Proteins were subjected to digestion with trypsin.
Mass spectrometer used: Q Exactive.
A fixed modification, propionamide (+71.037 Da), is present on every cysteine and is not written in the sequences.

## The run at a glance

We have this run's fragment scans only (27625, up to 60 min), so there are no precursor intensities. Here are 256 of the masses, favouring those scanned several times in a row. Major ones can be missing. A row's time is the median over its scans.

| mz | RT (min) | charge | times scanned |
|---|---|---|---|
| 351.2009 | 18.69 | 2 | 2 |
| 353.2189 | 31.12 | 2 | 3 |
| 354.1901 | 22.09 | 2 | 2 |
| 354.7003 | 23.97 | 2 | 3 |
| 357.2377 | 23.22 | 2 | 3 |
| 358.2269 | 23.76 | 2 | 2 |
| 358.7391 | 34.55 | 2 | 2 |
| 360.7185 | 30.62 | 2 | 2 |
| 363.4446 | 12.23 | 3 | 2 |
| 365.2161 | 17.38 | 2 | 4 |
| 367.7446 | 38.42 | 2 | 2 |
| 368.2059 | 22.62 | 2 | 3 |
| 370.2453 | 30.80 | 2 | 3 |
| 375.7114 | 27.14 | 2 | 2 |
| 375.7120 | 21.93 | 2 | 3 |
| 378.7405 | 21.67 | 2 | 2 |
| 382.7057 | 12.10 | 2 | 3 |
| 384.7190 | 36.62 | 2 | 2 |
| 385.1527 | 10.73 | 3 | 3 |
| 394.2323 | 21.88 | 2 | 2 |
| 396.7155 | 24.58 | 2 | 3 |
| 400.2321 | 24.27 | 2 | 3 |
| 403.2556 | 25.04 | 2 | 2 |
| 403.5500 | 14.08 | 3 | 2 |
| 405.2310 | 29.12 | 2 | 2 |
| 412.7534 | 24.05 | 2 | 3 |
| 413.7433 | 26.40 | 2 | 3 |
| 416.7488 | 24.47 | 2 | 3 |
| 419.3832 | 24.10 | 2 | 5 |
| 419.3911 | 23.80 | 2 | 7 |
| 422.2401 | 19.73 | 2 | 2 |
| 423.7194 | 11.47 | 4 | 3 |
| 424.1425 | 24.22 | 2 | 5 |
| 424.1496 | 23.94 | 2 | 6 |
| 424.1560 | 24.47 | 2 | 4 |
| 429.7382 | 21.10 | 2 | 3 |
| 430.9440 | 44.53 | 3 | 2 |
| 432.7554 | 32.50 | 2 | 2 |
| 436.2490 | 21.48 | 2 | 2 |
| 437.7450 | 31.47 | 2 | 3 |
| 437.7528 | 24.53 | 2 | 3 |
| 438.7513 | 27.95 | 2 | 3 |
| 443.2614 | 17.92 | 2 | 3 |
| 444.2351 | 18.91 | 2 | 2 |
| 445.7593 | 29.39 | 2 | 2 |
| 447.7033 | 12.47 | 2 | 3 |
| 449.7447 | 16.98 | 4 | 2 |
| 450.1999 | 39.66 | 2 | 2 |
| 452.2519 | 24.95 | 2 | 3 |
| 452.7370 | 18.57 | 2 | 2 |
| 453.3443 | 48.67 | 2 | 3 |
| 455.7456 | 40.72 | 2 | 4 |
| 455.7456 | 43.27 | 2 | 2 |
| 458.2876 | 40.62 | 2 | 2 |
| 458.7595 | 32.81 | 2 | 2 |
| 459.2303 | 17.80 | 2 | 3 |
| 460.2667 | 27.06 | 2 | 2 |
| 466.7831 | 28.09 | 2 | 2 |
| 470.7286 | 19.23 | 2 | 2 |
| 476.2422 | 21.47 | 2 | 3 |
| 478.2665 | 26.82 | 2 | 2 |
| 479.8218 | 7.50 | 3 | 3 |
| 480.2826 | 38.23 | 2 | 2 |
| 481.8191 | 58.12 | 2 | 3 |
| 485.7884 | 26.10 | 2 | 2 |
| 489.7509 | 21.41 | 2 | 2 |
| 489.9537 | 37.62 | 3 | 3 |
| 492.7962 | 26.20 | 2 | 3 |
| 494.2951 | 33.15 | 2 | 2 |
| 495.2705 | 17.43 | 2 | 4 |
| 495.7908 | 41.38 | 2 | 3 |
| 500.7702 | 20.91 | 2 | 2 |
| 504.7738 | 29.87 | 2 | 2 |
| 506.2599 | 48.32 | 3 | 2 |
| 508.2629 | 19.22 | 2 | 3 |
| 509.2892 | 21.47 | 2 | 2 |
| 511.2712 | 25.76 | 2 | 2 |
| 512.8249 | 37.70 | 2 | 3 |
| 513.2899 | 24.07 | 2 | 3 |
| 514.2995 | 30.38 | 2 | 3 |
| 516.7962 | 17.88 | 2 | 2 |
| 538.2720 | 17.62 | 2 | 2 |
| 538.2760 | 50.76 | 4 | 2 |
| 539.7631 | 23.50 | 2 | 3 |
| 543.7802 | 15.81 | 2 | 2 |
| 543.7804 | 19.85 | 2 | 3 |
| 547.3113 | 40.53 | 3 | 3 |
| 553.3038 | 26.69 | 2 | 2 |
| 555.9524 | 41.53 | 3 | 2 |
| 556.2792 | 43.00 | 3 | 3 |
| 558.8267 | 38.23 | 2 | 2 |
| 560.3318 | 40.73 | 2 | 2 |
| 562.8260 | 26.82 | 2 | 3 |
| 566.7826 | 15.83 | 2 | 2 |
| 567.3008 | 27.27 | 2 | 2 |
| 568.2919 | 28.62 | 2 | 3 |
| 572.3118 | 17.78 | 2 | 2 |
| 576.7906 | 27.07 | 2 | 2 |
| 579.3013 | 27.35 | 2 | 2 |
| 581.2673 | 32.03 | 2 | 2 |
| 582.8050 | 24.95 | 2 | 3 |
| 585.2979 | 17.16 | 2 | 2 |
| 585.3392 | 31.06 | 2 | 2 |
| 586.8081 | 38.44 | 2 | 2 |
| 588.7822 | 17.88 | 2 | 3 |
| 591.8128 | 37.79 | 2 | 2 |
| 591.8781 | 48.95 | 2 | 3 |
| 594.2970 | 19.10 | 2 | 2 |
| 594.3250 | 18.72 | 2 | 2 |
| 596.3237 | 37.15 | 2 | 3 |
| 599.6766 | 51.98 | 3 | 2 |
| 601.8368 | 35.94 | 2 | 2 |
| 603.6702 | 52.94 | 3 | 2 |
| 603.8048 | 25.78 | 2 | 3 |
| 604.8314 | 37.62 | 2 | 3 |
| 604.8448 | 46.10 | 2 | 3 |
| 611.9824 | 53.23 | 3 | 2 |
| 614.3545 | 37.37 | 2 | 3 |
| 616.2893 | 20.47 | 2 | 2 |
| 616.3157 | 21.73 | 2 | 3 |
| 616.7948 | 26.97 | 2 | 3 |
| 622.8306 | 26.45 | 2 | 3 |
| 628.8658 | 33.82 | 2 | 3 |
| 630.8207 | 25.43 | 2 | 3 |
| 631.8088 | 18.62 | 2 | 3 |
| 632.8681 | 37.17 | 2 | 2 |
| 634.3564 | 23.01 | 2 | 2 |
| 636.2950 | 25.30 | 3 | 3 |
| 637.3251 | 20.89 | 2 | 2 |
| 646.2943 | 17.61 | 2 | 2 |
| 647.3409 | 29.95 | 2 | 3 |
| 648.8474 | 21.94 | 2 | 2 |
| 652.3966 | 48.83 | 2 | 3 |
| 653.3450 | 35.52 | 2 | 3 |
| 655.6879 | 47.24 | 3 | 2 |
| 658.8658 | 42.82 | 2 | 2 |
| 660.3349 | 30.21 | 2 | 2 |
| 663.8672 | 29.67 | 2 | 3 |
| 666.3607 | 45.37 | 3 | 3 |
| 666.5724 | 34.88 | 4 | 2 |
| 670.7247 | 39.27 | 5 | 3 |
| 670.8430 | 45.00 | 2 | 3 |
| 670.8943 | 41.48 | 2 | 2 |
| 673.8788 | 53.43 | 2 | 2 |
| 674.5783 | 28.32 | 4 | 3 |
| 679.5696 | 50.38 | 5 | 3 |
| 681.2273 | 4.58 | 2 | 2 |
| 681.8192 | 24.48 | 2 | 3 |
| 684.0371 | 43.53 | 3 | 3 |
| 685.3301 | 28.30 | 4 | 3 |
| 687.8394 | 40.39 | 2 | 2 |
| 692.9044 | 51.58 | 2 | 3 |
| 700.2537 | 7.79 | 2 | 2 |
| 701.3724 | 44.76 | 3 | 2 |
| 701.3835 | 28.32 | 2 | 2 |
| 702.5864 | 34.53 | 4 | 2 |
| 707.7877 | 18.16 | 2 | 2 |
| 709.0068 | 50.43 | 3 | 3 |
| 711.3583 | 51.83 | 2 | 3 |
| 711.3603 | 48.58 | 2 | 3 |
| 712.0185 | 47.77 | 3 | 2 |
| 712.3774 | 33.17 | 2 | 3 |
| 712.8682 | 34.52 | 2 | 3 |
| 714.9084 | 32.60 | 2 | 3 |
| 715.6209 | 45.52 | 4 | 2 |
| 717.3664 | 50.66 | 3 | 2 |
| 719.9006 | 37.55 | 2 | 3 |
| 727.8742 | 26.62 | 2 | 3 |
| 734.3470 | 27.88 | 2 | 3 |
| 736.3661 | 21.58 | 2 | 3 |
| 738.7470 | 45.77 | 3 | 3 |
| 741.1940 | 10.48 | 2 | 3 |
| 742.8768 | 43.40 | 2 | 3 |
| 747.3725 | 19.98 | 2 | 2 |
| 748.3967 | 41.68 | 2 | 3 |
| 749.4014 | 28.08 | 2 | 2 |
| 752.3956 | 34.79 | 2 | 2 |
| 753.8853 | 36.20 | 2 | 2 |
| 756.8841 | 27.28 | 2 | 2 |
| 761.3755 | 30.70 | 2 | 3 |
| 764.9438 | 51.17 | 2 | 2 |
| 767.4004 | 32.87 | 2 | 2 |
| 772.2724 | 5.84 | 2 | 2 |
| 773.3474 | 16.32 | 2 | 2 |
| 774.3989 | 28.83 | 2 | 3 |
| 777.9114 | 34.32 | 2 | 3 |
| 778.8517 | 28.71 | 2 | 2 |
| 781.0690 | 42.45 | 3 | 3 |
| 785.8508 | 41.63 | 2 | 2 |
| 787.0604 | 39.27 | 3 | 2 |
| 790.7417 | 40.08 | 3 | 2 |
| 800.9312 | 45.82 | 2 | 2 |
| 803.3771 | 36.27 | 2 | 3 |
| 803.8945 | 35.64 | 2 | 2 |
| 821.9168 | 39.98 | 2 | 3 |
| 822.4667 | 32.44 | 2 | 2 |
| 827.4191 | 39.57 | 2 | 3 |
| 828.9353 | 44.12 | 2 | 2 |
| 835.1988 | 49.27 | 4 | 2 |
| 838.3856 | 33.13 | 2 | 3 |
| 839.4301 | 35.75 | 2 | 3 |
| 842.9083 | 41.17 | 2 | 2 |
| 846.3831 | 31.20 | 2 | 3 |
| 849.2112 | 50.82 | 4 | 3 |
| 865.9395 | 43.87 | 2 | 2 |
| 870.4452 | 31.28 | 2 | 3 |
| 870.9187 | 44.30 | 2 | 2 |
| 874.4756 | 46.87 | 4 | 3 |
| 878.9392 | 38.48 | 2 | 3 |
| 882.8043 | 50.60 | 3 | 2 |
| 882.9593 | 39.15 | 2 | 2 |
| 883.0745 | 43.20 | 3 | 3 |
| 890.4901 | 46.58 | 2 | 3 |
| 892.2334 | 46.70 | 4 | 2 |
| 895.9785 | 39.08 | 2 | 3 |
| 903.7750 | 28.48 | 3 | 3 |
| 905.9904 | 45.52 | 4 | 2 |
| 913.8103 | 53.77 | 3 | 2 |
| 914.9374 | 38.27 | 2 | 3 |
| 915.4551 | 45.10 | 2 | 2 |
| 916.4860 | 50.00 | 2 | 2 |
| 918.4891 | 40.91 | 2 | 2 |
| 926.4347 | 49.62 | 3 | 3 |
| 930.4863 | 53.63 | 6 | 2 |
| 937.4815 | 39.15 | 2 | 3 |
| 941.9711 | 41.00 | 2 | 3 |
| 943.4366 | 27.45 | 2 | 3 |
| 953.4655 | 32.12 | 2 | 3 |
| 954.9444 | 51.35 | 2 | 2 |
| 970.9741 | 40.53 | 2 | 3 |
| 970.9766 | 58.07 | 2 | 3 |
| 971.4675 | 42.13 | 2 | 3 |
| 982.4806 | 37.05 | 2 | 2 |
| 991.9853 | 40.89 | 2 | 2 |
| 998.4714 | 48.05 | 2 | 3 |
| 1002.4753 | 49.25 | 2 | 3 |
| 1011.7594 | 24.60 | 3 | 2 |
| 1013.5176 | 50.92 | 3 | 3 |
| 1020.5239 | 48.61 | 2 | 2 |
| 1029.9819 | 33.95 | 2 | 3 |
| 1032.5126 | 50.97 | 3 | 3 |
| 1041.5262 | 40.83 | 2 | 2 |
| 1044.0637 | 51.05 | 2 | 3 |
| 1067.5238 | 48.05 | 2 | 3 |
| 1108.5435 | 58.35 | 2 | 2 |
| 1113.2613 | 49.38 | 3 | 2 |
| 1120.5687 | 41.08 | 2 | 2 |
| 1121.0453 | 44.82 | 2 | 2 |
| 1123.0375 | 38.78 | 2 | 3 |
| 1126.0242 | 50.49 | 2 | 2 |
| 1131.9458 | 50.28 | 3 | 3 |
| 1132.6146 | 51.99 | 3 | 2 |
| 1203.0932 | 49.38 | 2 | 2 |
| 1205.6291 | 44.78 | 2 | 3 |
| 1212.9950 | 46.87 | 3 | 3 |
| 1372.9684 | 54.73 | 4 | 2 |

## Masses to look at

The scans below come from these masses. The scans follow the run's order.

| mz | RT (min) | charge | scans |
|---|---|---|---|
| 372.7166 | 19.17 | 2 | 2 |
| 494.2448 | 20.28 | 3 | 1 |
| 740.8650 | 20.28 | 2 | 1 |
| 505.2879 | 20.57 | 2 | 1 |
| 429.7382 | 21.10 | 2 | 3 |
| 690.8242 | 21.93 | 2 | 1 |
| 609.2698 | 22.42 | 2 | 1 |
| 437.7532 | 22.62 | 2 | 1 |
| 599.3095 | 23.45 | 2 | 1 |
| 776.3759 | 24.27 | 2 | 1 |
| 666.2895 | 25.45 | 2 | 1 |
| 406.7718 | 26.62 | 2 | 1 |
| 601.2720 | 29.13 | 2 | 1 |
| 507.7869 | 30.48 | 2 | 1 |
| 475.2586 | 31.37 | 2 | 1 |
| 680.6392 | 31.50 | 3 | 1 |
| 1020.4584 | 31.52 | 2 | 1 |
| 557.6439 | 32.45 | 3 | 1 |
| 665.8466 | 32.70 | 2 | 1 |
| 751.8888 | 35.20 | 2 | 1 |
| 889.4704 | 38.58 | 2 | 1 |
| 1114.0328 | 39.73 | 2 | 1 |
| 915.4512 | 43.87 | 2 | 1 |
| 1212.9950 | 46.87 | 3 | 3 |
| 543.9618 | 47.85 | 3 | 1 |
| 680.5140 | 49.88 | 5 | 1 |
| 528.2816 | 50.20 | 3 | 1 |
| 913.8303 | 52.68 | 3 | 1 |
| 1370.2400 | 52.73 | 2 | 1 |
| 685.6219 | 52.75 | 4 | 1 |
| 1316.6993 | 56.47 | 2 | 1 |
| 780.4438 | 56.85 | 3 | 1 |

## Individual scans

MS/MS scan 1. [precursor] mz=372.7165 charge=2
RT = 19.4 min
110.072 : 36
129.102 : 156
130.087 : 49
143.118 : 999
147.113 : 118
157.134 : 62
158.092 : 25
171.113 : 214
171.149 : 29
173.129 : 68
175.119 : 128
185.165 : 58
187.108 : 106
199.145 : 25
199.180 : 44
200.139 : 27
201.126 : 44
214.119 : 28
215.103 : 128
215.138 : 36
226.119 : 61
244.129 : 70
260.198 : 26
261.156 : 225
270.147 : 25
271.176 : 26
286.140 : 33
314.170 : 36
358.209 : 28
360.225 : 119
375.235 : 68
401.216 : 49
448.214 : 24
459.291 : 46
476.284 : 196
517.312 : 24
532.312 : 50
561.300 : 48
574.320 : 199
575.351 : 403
Ion assignments:
  143.118 a2
  261.156 y2
  171.113 b2
  574.320 y5
  129.102 y1-H2O
  215.103 internal DV
  360.225 y3
  147.113 y1
  187.108 internal DV-CO
  244.129 y2-NH3
  130.087 y1-NH3
  459.291 y4
  314.170 internal DVV
  286.140 b3
  171.149 internal VV-CO
  214.119 internal VN
  199.145 internal VV
Matches:
* GLDVVNK (98%)

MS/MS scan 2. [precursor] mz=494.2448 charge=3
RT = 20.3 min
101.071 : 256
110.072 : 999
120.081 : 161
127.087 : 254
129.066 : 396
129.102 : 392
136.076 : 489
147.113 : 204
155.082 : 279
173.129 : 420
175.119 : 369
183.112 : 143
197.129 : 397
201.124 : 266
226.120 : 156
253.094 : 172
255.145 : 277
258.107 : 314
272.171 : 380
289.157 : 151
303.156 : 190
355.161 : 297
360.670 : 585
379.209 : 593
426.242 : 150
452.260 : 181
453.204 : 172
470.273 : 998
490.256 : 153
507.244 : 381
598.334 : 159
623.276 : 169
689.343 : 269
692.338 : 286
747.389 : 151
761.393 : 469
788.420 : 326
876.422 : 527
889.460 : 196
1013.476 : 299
Ion assignments:
  110.072 imm. H
  470.273 y4
  360.670 b7^2+
  876.422 y7
  136.076 imm. Y
  761.393 y6
  129.066 internal GA
  507.244 y8^2+
  272.171 y2
  175.119 y1
  258.107 internal GAE
  1013.476 y8
  355.161 b4
  692.338 y12^2+
  155.082 b2
  255.145 y2-NH3
  101.071 imm. Q
  127.087 a2
  303.156 b6^2+
  452.260 y4-H2O
  253.094 internal HD
  598.334 y5
  226.120 b3
Matches:
* PGAEIHDYQPTPR (99%)

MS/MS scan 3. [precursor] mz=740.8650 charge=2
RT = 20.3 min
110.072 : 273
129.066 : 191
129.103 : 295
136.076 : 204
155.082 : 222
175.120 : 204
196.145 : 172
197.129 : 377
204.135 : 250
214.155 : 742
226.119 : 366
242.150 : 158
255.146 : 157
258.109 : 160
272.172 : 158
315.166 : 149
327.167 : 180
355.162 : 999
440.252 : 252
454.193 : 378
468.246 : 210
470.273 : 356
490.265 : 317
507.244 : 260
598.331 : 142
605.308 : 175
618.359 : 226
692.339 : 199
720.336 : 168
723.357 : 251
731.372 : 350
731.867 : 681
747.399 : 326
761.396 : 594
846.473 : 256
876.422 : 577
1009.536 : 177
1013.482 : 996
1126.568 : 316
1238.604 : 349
Same neutral mass as scan 2, at another charge and at about the same time. Recurring here: that scan's y2, y4, y5, y6, y7, y8, y8^2+ and y12^2+.
Ion assignments:
  355.162 b4
  1013.482 y8
  761.396 y6
  876.422 y7
  226.119 b3
  470.273 y4
  1126.568 y9
  110.072 imm. H
  507.244 y8^2+
  440.252 a5
  155.082 b2
  468.246 b5
  175.120 y1
  136.076 imm. Y
  692.339 y12^2+
  129.066 internal GA
  327.167 a4
  605.308 b6
  720.336 b7
  258.109 internal GAE
  272.172 y2
  255.146 y2-NH3
  598.331 y5
Matches:
* PGAEIHDYQPTPR (99%)

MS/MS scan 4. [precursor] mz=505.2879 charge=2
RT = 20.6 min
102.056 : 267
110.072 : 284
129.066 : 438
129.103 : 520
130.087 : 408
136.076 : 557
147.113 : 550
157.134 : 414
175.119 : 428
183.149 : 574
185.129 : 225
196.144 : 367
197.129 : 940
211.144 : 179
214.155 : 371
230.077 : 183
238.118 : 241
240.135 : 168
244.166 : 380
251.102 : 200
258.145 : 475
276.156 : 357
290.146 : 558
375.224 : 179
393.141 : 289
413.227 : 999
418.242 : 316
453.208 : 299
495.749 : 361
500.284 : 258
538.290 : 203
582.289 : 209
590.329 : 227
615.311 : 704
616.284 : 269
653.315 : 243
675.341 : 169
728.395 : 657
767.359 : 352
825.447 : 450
Ion assignments:
  413.227 y7^2+
  615.311 y5
  728.395 y6
  147.113 y1
  129.103 y1-H2O
  825.447 y7
  157.134 a2
  130.087 y1-NH3
  244.166 y2
  500.284 y4
  185.129 b2
  582.289 internal PLDQQ
Matches:
* IAPLDQQPK (99%)

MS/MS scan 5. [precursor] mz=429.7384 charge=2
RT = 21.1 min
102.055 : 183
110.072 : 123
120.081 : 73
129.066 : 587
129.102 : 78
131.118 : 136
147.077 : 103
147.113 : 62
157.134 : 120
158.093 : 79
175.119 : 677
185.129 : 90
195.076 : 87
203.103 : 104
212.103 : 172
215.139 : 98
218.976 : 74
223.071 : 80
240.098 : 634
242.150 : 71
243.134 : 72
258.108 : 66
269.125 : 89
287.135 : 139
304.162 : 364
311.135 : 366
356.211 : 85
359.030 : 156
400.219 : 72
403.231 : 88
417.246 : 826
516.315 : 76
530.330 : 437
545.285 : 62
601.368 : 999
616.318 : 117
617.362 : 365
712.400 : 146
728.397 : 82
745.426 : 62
Ion assignments:
  601.368 y5
  417.246 y3
  175.119 y1
  240.098 b2-H2O
  530.330 y4
  311.135 b3-H2O
  304.162 y2
  102.055 a1
  712.400 y6-NH3
  287.135 y2-NH3
  157.134 internal AL-CO
  215.139 internal LE-CO
  185.129 internal AL
  356.211 y6-H2O^2+
  158.093 y1-NH3
  400.219 y3-NH3
  243.134 internal LE
  258.108 b2
Matches:
* EQALLER (99%)

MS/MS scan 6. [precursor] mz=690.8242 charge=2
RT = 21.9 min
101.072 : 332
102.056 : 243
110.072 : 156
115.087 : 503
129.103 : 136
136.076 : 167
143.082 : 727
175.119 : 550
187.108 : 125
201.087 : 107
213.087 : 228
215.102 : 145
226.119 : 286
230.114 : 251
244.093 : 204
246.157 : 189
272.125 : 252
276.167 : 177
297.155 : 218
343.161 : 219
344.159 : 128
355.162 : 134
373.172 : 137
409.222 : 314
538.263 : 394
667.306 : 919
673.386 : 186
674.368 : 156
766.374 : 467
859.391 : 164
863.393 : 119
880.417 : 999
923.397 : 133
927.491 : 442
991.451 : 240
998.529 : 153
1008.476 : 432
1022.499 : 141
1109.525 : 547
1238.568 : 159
Ion assignments:
  880.417 y7
  667.306 y5
  143.082 b2
  175.119 y1
  1109.525 y9
  115.087 a2
  766.374 y6
  1008.476 y8
  538.263 y4
  101.072 imm. Q
  409.222 y3
  272.125 b3
  230.114 internal TQ
  102.056 imm. E
  991.451 y8-NH3
  343.161 internal NVE
  246.157 y2
  136.076 imm. Y
  1238.568 y10
  373.172 b4
  355.162 b4-H2O
  344.159 internal TQN
  863.393 y7-NH3
  201.087 internal AE
Matches:
* AAETQNVEEYAR (99%)

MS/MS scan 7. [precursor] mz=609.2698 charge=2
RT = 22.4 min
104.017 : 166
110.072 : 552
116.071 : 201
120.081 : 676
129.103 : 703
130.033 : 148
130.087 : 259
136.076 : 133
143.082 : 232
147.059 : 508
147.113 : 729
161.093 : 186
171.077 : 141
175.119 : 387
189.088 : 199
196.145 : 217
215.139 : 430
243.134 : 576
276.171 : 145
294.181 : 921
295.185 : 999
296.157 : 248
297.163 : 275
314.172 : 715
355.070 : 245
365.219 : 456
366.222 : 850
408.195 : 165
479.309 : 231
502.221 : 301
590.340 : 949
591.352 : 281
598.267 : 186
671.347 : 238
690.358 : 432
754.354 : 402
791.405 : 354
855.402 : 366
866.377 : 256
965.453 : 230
Ion assignments:
  120.081 imm. F
  690.358 y6-CH4SO
  754.354 y6
  175.119 y1
  855.402 y7
  791.405 y7-CH4SO
  965.453 y8-CH4SO
  189.088 b2
  598.267 y4
  161.093 a2
  171.077 b2-H2O
Matches:
* STCTGVEM[Oxidation]FR (99%)

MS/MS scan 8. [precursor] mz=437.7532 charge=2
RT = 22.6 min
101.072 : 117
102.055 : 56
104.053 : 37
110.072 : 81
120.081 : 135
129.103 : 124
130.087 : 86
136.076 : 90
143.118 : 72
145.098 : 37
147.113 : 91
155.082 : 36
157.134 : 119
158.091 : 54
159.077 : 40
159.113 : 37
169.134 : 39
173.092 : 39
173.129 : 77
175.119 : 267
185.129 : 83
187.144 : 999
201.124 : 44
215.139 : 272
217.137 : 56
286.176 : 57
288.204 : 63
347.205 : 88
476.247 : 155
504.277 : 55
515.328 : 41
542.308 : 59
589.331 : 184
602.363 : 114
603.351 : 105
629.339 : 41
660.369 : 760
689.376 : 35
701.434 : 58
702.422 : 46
Ion assignments:
  187.144 a2
  660.369 y6
  215.139 b2
  175.119 y1
  589.331 y5
  476.247 y4
  157.134 internal LA-CO
  347.205 y3
  185.129 internal LA
  286.176 b3
  102.055 imm. E
  158.091 y1-NH3
  173.092 internal TA
  145.098 internal TA-CO
  155.082 internal TA-H2O
Matches:
* TLALETAR (65%)
* TIALETAR (35%)

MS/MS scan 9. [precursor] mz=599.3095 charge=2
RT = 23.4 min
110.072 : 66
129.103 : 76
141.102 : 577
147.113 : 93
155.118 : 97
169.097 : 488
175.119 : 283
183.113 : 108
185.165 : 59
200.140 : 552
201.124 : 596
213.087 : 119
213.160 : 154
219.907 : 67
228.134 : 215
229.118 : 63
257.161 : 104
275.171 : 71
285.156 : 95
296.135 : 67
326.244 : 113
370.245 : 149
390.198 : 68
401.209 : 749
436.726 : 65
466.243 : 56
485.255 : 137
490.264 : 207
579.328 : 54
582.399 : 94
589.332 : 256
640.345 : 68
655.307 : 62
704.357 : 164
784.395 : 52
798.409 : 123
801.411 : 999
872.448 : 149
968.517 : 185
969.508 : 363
Ion assignments:
  801.411 y8
  401.209 y8^2+
  201.124 a2
  141.102 internal PA-CO
  200.140 y2-H2O
  169.097 internal PA
  969.508 y10
  589.332 y6
  490.264 y5
  704.357 y7
  872.448 y9
  485.255 y10^2+
  213.087 internal PD
  147.113 y1
  129.103 y1-H2O
  436.726 y9^2+
  229.118 b2
Matches:
* DIPAPDVGTNAK (99%)
Likely co-fragmented peptide: NIGISAHIDAGK [z=2] - b2 228.134, y3 275.171, b3 285.156, y4 390.198, y6 640.345, y8 798.409, y10 968.517

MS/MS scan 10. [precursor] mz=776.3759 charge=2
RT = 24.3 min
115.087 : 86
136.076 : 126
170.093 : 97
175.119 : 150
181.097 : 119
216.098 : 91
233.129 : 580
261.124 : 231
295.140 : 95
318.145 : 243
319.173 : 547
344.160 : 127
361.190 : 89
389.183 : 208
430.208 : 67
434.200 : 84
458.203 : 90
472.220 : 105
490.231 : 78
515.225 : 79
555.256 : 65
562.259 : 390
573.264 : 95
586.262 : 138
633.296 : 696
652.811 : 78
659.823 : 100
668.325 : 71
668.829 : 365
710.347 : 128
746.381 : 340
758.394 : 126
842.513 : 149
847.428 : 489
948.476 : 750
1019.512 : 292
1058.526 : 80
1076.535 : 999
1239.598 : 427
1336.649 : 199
Ion assignments:
  1076.535 y12
  948.476 y10
  633.296 y7
  233.129 internal PY-CO
  319.173 y3
  847.428 y9
  1239.598 y13
  562.259 y6
  668.829 y14^2+
  746.381 y8
  1019.512 y11
  318.145 internal PYG
  261.124 internal PY
  389.183 internal PYGA
  1336.649 y14
  175.119 y1
  586.262 b7-H2O
  710.347 y15-H2O^2+
  136.076 imm. Y
  659.823 y14-H2O^2+
  295.140 b4-H2O
  216.098 b3
  458.203 b5-H2O
  434.200 y4
  1058.526 y12-H2O
  515.225 b6-H2O
  490.231 internal PYGAT
Matches:
* GGTPYGATTIAGADGSR (99%)

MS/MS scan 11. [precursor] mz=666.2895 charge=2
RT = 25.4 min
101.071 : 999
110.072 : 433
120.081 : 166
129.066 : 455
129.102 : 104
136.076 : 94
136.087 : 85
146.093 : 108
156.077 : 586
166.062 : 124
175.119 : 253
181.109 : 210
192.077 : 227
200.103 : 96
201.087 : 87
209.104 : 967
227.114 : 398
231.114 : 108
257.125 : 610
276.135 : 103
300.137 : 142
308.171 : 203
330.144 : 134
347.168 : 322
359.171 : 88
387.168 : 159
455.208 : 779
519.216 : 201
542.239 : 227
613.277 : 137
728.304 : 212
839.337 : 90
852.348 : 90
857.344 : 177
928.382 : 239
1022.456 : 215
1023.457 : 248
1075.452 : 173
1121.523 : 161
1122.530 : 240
Ion assignments:
  101.071 a2
  209.104 y2-H2O
  455.208 y4
  257.125 b3
  156.077 y1
  129.066 b2
  110.072 imm. H
  227.114 y2
  928.382 y9
  542.239 y5
  728.304 y7
  857.344 y8
  1075.452 y10
  120.081 imm. F
  387.168 b4-NH3
  300.137 internal PMA
  613.277 y6
  276.135 internal QF
  200.103 internal AQ
  839.337 y8-H2O
  201.087 internal AE
Matches:
* GAQFAEDASPMAH (99%)

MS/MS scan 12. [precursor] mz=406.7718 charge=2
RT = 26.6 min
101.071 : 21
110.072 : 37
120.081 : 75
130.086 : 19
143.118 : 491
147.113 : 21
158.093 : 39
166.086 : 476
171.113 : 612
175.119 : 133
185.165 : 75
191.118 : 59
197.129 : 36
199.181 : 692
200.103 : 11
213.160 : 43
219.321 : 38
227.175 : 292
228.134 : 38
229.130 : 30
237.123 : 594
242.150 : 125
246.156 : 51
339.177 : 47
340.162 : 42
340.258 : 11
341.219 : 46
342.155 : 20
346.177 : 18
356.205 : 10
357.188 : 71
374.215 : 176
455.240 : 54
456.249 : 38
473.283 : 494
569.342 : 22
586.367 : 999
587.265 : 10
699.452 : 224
Ion assignments:
  586.367 y5
  199.181 a2
  473.283 y4
  227.175 b2
  699.452 y6
  374.215 y3
  175.119 y1
  185.165 internal IV-CO
  357.188 y3-NH3
  246.156 y2
  341.219 internal IVQ
  213.160 internal IV
  158.093 y1-NH3
  228.134 internal VQ
  229.130 y2-NH3
  569.342 y5-NH3
  101.071 imm. Q
  340.258 b3
  200.103 internal QA
  356.205 y3-H2O
Matches:
* LLIVQAR (99%)

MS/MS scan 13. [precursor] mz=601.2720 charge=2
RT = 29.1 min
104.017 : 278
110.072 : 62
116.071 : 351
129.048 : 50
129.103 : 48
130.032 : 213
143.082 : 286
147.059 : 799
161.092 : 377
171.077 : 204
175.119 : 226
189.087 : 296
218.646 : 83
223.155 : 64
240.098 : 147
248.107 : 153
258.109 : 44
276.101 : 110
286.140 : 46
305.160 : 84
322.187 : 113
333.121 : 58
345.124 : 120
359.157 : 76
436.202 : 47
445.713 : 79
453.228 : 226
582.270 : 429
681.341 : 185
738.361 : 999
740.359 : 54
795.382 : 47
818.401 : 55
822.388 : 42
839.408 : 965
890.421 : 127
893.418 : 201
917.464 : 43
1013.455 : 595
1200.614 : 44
Against scan 7, the neutral mass is about 16.00 Da lighter. Recurring here: scan 7's b2 and y1. Shifted by that mass: scan 7's y4 to 582.270, y6 to 738.361, y7 to 839.408.
Ion assignments:
  738.361 y6
  839.408 y7
  1013.455 y8
  582.270 y4
  161.092 a2
  189.087 b2
  453.228 y3
  175.119 y1
  171.077 b2-H2O
  681.341 y5
  248.107 internal TC-CO
  345.124 b3-H2O
  322.187 y2
  276.101 internal TC
  305.160 y2-NH3
  333.121 internal CTG
  436.202 y3-NH3
  286.140 internal GVE
  822.388 y7-NH3
Matches:
* STCTGVEMFR (99%)

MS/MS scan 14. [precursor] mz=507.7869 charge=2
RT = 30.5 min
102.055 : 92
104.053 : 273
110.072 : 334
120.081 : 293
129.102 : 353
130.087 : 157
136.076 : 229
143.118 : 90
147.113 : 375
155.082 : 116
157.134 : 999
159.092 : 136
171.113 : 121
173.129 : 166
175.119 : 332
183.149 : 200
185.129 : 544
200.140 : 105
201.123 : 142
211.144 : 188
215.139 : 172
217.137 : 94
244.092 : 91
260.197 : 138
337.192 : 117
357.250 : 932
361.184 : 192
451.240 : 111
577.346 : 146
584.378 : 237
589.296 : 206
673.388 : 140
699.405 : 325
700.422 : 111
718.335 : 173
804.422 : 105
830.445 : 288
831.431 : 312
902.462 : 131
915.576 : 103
Ion assignments:
  157.134 a2
  357.250 y3
  185.129 b2
  147.113 y1
  129.102 y1-H2O
  830.445 y7
  130.087 y1-NH3
  260.197 y2
  451.240 y8^2+
  102.055 imm. E
Matches:
* LAEIGCPLK (80%)
Likely co-fragmented peptide: LALEIDGER [z=2] - y1 175.119, y3 361.184, y5 589.296, y6 718.335, y8 902.462

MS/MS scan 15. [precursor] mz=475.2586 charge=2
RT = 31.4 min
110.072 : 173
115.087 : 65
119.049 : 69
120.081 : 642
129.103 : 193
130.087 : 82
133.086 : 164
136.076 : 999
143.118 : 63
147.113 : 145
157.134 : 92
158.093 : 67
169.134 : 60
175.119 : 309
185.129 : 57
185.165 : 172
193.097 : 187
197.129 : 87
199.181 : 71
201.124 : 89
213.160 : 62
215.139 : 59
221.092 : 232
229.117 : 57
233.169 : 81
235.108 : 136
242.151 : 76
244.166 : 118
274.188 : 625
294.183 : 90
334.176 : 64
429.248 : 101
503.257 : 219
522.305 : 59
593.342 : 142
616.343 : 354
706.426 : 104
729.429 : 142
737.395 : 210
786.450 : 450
Ion assignments:
  136.076 imm. Y
  274.188 y2
  786.450 y7
  616.343 y5
  175.119 y1
  221.092 b2
  503.257 y4
  193.097 a2
  729.429 y6
  429.248 b4-H2O
  158.093 y1-NH3
  334.176 b3
Matches:
* YGLLNDVR (99%)

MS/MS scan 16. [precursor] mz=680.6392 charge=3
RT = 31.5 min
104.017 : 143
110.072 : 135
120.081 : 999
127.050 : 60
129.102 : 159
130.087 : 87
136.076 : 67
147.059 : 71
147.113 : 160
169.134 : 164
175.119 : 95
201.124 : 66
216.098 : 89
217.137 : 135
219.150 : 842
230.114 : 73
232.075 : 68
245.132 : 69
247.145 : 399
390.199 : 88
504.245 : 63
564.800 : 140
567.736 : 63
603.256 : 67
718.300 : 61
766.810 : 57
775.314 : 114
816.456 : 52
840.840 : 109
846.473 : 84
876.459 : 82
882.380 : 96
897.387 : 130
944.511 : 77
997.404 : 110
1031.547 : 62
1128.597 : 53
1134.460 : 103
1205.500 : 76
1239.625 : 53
Ion assignments:
  120.081 imm. F
  219.150 a2
  247.145 b2
  147.113 y1
  129.102 y1-H2O
  217.137 internal LM-CO
  110.072 imm. H
  897.387 y16^2+
  775.314 y14^2+
  997.404 y9
  840.840 y15^2+
  1134.460 y10
  882.380 y8
  216.098 internal NT
  390.199 y4
  130.087 y1-NH3
  1205.500 y11
  245.132 internal LM
  232.075 internal CG
  603.256 y11^2+
  567.736 y10^2+
  504.245 y5
  718.300 y13^2+
  766.810 y14-NH3^2+
Matches:
* FVLMNTEAHDCGFNGGEK (99%)

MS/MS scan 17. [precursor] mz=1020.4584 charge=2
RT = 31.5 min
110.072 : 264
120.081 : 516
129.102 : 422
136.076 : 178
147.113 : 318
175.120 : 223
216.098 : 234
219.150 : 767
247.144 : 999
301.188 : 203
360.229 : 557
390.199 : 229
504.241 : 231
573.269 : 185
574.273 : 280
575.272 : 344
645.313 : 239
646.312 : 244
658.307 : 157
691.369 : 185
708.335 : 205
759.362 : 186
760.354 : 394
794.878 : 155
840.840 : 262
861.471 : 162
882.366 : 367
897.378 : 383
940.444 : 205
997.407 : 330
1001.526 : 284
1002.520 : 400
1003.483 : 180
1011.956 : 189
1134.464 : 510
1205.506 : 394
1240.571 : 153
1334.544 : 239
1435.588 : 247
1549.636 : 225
Same neutral mass as scan 16, in a different charge state and at about the same time. Recurring here: that scan's y1, y4, y5, y9, y10, y11, y15^2+ and y16^2+.
Ion assignments:
  247.144 b2
  219.150 a2
  360.229 b3
  120.081 imm. F
  1134.464 y10
  129.102 y1-H2O
  1205.506 y11
  897.378 y16^2+
  997.407 y9
  147.113 y1
  110.072 imm. H
  840.840 y15^2+
  1435.588 y13
  1334.544 y12
  216.098 internal NT
  504.241 y5
  390.199 y4
  1549.636 y14
  708.335 y7
Matches:
* FVLMNTEAHDCGFNGGEK (99%)

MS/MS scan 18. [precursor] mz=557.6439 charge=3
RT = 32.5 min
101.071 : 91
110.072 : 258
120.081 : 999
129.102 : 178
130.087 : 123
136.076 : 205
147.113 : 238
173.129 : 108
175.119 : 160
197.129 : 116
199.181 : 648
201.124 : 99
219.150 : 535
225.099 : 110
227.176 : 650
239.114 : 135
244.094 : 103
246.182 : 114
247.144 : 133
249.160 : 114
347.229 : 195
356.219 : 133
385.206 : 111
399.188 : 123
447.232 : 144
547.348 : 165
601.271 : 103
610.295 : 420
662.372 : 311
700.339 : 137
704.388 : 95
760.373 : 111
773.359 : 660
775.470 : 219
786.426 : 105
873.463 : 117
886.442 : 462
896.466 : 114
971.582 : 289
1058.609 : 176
Ion assignments:
  120.081 imm. F
  219.150 a2
  662.372 y6
  971.582 y9
  110.072 imm. H
  147.113 y1
  347.229 y3
  129.102 y1-H2O
  1058.609 y10
  547.348 y5
  700.339 b6
  239.114 internal TH
  247.144 b2
  130.087 y1-NH3
  197.129 internal PV
  246.182 y2
  896.466 b8
  225.099 internal HS
  173.129 internal SI-CO
  786.426 y14^2+
  201.124 internal SI
  704.388 y13-NH3^2+
  101.071 imm. Q
Matches:
* VFQTHSPVIDSITVK (99%)

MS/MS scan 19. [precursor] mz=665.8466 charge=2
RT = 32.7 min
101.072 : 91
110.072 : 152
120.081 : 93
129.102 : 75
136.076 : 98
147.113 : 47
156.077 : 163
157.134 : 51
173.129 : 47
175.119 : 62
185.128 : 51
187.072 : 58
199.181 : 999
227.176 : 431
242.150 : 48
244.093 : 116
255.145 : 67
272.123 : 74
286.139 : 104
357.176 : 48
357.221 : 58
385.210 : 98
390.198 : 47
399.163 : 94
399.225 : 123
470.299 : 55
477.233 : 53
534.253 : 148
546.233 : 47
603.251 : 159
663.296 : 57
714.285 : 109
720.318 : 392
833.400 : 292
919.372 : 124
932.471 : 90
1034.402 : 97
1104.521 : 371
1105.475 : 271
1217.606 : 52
Ion assignments:
  199.181 a2
  227.176 b2
  720.318 y7
  1104.521 y11
  833.400 y8
  534.253 y5
  399.225 b4
  244.093 internal NE
  286.139 internal LGD
  385.210 internal LGDV
  932.471 y9
  129.102 y1-H2O
  272.123 internal GDV
  187.072 internal GE
  663.296 y6
  477.233 y4
  1217.606 y12
  357.176 internal LGEG
  147.113 y1
  390.198 y3
Matches:
* LLGDVLGEGSNEK (99%)

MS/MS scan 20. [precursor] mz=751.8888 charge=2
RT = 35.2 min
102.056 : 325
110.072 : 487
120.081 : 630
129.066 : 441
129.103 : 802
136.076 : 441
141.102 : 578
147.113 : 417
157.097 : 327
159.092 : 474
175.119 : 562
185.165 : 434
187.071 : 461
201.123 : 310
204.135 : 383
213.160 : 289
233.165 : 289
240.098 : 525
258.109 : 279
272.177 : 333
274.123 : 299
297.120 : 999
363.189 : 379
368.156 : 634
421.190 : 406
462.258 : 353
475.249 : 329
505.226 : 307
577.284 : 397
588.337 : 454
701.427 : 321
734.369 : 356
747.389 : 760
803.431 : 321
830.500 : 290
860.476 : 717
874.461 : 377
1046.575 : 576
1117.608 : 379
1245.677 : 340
Ion assignments:
  297.120 b3-H2O
  129.103 y1-H2O
  747.389 y7
  860.476 y8
  368.156 b4-H2O
  1046.575 y10
  240.098 b2-H2O
  147.113 y1
  577.284 y5
  363.189 y3
  1117.608 y11
  462.258 y4
  1245.677 y13
  102.056 a1
  258.109 b2
Matches:
* EQGAASVLGLDVSEK (99%)

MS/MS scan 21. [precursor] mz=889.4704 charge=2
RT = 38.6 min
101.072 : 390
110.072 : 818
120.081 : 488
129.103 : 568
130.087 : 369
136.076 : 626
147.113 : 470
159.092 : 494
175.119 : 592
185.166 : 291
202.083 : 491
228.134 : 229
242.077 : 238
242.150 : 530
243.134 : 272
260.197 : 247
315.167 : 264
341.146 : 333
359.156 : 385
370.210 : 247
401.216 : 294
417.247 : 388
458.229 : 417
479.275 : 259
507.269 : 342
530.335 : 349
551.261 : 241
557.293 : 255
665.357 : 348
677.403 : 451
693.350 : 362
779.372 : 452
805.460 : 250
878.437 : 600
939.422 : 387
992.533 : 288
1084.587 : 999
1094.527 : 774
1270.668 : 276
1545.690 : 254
Ion assignments:
  1084.587 y9
  110.072 imm. H
  129.103 y1-H2O
  242.150 b2
  159.092 imm. W
  147.113 y1
  101.072 imm. Q
  130.087 y1-NH3
  693.350 b5
  665.357 a5
  507.269 b4
  1270.668 y10
  479.275 a4
  370.210 b3
  260.197 y2
Matches:
* LQQHWPLEQDELLK picked at isotope +1 (90%)

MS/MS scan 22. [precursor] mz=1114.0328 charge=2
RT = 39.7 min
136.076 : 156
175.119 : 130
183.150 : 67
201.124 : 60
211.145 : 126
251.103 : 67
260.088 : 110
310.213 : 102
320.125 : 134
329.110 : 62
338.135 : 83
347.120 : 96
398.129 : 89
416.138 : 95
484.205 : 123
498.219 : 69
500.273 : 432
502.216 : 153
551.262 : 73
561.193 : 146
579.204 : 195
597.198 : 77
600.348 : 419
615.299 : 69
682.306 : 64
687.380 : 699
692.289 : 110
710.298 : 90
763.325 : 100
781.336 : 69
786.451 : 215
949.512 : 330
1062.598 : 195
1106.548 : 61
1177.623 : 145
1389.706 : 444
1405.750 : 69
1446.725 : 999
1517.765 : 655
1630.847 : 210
Ion assignments:
  1446.725 y13
  687.380 y6
  1517.765 y14
  1389.706 y12
  600.348 y5
  949.512 y8
  786.451 y7
  1630.847 y15
  579.204 b6-H2O
  1062.598 y9
  136.076 imm. Y
  1177.623 y10
  320.125 internal SSY-H2O
  175.119 y1
  260.088 b3
  692.289 b7-H2O
  763.325 b8-H2O
  347.120 b4
  416.138 b5-H2O
  710.298 b7
  338.135 internal SSY
  781.336 b8
  251.103 internal SY
  682.306 a7
  329.110 b4-H2O
Matches:
* SGDSSYLAGPDDIYVSPSQIR (99%)

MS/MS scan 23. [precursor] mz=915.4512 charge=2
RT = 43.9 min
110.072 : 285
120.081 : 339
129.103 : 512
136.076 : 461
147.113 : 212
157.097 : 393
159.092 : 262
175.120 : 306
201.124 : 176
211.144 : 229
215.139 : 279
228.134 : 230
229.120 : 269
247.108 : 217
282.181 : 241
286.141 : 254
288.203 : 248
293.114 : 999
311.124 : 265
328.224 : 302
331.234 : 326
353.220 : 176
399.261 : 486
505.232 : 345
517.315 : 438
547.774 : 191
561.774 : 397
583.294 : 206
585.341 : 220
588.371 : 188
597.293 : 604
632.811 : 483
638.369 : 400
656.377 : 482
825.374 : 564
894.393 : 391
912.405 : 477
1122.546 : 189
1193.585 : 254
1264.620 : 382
Ion assignments:
  293.114 y2-H2O
  597.293 b12^2+
  825.374 b8
  129.103 internal GV-CO
  632.811 b13^2+
  912.405 b9
  136.076 imm. Y
  561.774 b11^2+
  157.097 internal GV
  894.393 b9-H2O
  1264.620 b13
  505.232 b10^2+
  110.072 imm. H
  229.120 internal VE
  311.124 y2
  286.141 internal GVE
  1193.585 b12
  282.181 internal PLA
  228.134 internal AVG
  211.144 internal PL
  1122.546 b11
  353.220 internal PLAA
  201.124 b2
Matches:
* LSDHDTGVSPLAAVGVEY (90%)

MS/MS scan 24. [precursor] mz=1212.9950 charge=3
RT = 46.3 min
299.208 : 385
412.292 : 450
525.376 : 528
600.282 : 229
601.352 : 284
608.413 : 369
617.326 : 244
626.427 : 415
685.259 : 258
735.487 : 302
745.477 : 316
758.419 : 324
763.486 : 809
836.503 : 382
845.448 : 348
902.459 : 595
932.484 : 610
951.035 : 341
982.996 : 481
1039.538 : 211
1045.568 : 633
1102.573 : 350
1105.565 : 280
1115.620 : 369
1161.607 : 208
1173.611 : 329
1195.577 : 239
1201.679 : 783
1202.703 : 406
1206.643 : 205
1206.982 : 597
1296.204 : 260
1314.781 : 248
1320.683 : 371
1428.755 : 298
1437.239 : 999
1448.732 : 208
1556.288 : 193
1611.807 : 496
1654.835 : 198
Ion assignments: no ion series assigned
Matches: unknown

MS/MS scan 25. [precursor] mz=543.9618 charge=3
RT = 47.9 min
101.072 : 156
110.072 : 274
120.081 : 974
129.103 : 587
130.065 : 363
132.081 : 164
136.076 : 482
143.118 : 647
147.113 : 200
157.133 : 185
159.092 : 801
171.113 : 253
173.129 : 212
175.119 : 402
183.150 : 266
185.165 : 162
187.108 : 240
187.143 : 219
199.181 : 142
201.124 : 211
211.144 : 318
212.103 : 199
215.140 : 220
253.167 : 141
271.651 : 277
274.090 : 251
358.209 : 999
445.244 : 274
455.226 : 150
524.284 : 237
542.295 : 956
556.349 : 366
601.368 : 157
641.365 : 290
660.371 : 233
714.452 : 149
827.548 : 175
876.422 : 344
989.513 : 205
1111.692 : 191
Ion assignments:
  358.209 y3
  120.081 imm. F
  542.295 y5
  159.092 imm. W
  129.103 y1-H2O
  876.422 b7
  641.365 y6
  271.651 y5^2+
  445.244 y4
  524.284 y5-H2O
  989.513 b8
  147.113 y1
  212.103 internal PN
Matches:
* DKELFGWIVPSPNK (90%)

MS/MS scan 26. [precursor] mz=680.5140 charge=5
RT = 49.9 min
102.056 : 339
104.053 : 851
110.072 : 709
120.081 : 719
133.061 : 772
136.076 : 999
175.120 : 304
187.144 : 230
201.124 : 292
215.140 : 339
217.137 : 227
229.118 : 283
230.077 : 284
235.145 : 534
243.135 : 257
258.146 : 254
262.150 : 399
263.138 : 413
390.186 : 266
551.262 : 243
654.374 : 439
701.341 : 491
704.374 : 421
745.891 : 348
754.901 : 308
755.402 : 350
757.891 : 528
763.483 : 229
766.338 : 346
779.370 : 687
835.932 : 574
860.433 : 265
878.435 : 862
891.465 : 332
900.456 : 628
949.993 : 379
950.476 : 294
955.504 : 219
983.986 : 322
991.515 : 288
Ion assignments:
  136.076 imm. Y
  104.053 imm. M
  110.072 imm. H
  900.456 y17^2+
  835.932 y16^2+
  235.145 a2
  757.891 y14^2+
  701.341 y13^2+
  654.374 y6
  263.138 b2
  949.993 y18^2+
  766.338 b7
  102.056 imm. E
  175.120 y1
  201.124 internal EV-CO
  230.077 internal ND
  229.118 internal EV
  258.146 internal SGL
Matches:
* VYSGLMDMMNDNEVEGVLGHEMGHVALGHTR (90%)

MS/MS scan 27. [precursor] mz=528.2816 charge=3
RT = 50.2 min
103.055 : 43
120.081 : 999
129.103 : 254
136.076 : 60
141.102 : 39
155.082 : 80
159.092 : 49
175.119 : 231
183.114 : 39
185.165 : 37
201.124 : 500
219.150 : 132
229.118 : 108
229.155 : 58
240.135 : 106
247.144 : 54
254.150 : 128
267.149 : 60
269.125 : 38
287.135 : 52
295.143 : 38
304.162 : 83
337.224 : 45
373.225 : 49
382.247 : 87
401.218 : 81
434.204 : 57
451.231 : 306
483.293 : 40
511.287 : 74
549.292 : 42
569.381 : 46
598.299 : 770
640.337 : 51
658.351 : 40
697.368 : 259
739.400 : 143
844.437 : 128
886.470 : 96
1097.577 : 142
Ion assignments:
  120.081 imm. F
  598.299 y4
  201.124 a2
  451.231 y3
  697.368 y5
  175.119 y1
  739.400 b7
  1097.577 y9
  219.150 internal VF-CO
  844.437 y6
  254.150 internal PGV
  229.118 b2
  886.470 b8
  382.247 internal KPGV
  304.162 y2
  401.218 internal PGVF
  155.082 internal PG
  267.149 internal FF-CO
  434.204 y3-NH3
  247.144 internal VF
  287.135 y2-NH3
  640.337 b6
  549.292 y9^2+
  295.143 internal FF
Matches:
* DLEKPGVFVFFER (99%)

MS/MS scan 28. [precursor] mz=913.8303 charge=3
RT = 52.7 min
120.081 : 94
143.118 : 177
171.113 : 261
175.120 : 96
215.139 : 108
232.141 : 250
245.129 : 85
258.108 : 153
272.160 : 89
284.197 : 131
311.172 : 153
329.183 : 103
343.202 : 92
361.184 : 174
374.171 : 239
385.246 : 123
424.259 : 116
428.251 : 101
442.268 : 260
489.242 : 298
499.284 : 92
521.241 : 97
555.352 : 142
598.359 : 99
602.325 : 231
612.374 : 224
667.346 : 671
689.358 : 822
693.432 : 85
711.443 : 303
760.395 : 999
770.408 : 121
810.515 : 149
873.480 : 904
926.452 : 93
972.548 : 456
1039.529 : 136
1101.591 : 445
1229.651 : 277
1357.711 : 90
Ion assignments:
  760.395 y7
  873.480 y8
  689.358 y6
  972.548 y9
  1101.591 y10
  711.443 b8
  489.242 y4
  1229.651 y11
  171.113 b2
  442.268 b5
  232.141 y2
  602.325 y5
  612.374 b7
  143.118 a2
  361.184 y3
  258.108 internal QE
  311.172 internal SLQ-H2O
  810.515 b9
  555.352 b6
  284.197 b3
  385.246 b4
  424.259 b5-H2O
  215.139 internal IT
  329.183 internal SLQ
  175.120 y1
  1357.711 y12
  272.160 internal ITG
  693.432 b8-H2O
Matches:
* AVITGLGVVSSIGNNQQEVLASLQEGR (99%)

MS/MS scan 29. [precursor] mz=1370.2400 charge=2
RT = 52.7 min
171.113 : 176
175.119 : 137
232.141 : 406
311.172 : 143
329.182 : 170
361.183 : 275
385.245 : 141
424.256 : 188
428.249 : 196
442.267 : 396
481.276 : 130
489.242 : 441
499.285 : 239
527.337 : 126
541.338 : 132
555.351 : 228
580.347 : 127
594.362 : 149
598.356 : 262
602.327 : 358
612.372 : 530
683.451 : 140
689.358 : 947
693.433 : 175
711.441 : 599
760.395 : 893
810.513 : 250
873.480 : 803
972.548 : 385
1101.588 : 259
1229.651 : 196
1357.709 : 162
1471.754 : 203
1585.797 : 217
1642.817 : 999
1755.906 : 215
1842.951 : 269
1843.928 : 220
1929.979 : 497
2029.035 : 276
Same neutral mass as scan 28, at another charge and at about the same time. Shared peaks include scan 28's y5, y6, y7, y8, y9, y10, y11 and y12.
Ion assignments:
  1642.817 y15
  689.358 y6
  760.395 y7
  873.480 y8
  711.441 b8
  612.372 b7
  1929.979 y18
  489.242 y4
  232.141 y2
  442.267 b5
  972.548 y9
  602.327 y5
  2029.035 y19
  361.183 y3
  1101.588 y10
  810.513 b9
  555.351 b6
  1585.797 y14
  1755.906 y16
  1471.754 y13
  1229.651 y11
  424.256 b5-H2O
  171.113 b2
  693.433 b8-H2O
  329.182 internal SLQ
  1357.709 y12
  594.362 b7-H2O
  311.172 internal SLQ-H2O
  385.245 b4
  175.119 y1
Matches:
* AVITGLGVVSSIGNNQQEVLASLQEGR (99%)

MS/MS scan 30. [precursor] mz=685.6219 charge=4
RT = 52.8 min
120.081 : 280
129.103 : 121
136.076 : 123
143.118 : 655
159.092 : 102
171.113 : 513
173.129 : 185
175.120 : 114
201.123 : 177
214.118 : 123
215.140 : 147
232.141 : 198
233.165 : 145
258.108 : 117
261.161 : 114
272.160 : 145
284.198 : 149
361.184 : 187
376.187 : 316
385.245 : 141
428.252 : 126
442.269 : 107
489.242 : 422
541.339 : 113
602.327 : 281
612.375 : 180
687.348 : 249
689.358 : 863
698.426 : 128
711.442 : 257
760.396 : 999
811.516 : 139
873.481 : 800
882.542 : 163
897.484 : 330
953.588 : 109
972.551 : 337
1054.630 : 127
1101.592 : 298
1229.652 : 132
The same neutral mass as scan 29, in a different charge state and at about the same time. Recurring here: scan 29's y4, y5, y6, y7, y8, y9, y10 and y11.
Ion assignments:
  760.396 y7
  689.358 y6
  873.481 y8
  143.118 a2
  171.113 b2
  489.242 y4
  972.551 y9
  1101.592 y10
  602.327 y5
  711.442 b8
  232.141 y2
  361.184 y3
  173.129 internal SI-CO
  612.375 b7
  201.123 internal SI
  284.198 b3
  215.140 internal IT
  272.160 internal ITG
  385.245 b4
  1229.652 y11
  258.108 internal QE
  175.120 y1
  442.269 b5
Matches:
* AVITGLGVVSSIGNNQQEVLASLQEGR (99%)

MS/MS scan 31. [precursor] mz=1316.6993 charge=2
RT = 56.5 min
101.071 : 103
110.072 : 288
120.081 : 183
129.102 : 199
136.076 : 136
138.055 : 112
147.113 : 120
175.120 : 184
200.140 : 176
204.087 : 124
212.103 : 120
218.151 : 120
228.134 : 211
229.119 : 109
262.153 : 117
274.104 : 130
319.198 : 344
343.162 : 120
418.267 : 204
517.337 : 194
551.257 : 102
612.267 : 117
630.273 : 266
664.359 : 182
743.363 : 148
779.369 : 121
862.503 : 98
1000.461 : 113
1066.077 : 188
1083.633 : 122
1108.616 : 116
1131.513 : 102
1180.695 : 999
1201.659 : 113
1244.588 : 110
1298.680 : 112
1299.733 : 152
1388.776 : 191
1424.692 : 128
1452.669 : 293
Ion assignments:
  1180.695 y12
  319.198 y3
  1452.669 b14
  110.072 imm. H
  630.273 b7
  418.267 y4
  129.102 y1-H2O
  517.337 y5
  1388.776 y14
  1066.077 y21^2+
  200.140 y2-H2O
  1299.733 y13-H2O
  743.363 b8
  274.104 b3
  1424.692 a14
  1083.633 y11
  147.113 y1
  218.151 y2
  612.267 b7-H2O
  1000.461 b10
  1244.588 b12
  229.119 internal DL
  101.071 imm. Q
  1131.513 b11
Matches:
* ASDLDGALQEMLAHPGPALLDVVTAK (90%)

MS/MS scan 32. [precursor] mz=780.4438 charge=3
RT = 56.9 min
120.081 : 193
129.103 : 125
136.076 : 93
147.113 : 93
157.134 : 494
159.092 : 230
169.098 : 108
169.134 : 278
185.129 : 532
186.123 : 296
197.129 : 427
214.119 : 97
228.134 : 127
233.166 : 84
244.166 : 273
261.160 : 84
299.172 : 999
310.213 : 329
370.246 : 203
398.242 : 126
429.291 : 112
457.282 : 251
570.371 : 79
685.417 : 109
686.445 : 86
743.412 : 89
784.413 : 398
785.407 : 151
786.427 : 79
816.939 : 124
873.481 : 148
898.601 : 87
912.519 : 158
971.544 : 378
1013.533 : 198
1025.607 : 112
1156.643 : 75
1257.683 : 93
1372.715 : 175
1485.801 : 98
Ion assignments:
  299.172 b3
  185.129 b2
  157.134 a2
  197.129 internal VP
  971.544 y17^2+
  310.213 internal PVL
  186.123 internal NV-CO
  169.134 internal VP-CO
  244.166 y2
  457.282 internal PVLF
  370.246 a4
  120.081 imm. F
  1372.715 y12
  912.519 y8
  873.481 y15^2+
  228.134 internal LN
  398.242 b4
  129.103 y1-H2O
  816.939 y14^2+
  1025.607 y9
  1485.801 y13
  214.119 internal NV
  1257.683 y11
  147.113 y1
  233.166 internal LF-CO
  261.160 internal LF
  570.371 internal PVLFI
  1156.643 y10
Matches:
* ALNVPVLFIDTMLKPVENTPK (99%)

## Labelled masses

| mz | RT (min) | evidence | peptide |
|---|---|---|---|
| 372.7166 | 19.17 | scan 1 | GLDVVNK |
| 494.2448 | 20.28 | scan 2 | PGAEIHDYQPTPR |
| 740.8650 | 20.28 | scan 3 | PGAEIHDYQPTPR |
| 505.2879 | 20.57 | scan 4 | IAPLDQQPK |
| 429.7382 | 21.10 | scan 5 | EQALLER |
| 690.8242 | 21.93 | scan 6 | AAETQNVEEYAR |
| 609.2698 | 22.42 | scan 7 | STCTGVEM[Oxidation]FR |
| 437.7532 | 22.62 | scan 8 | TLALETAR (I or L uncertain) |
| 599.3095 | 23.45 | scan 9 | DIPAPDVGTNAK |
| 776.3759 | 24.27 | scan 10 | GGTPYGATTIAGADGSR |
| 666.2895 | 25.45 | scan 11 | GAQFAEDASPMAH |
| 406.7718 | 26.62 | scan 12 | LLIVQAR |
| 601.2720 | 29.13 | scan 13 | STCTGVEMFR |
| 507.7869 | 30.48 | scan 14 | LAEIGCPLK (uncertain) |
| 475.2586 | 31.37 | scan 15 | YGLLNDVR |
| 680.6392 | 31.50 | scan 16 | FVLMNTEAHDCGFNGGEK |
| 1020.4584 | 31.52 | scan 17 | FVLMNTEAHDCGFNGGEK |
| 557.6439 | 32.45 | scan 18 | VFQTHSPVIDSITVK |
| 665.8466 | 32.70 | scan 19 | LLGDVLGEGSNEK |
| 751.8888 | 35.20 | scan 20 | EQGAASVLGLDVSEK |
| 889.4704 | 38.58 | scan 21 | LQQHWPLEQDELLK picked at isotope +1 |
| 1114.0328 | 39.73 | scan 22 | SGDSSYLAGPDDIYVSPSQIR |
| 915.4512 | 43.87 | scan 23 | LSDHDTGVSPLAAVGVEY |
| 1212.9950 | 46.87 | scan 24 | unassigned |
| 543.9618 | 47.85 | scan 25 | DKELFGWIVPSPNK |
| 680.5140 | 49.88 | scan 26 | VYSGLMDMMNDNEVEGVLGHEMGHVALGHTR |
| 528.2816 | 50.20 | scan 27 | DLEKPGVFVFFER |
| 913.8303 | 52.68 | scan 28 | AVITGLGVVSSIGNNQQEVLASLQEGR |
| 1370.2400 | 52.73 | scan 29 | AVITGLGVVSSIGNNQQEVLASLQEGR |
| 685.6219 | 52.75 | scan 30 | AVITGLGVVSSIGNNQQEVLASLQEGR |
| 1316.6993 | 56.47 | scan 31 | ASDLDGALQEMLAHPGPALLDVVTAK |
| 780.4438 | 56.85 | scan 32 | ALNVPVLFIDTMLKPVENTPK |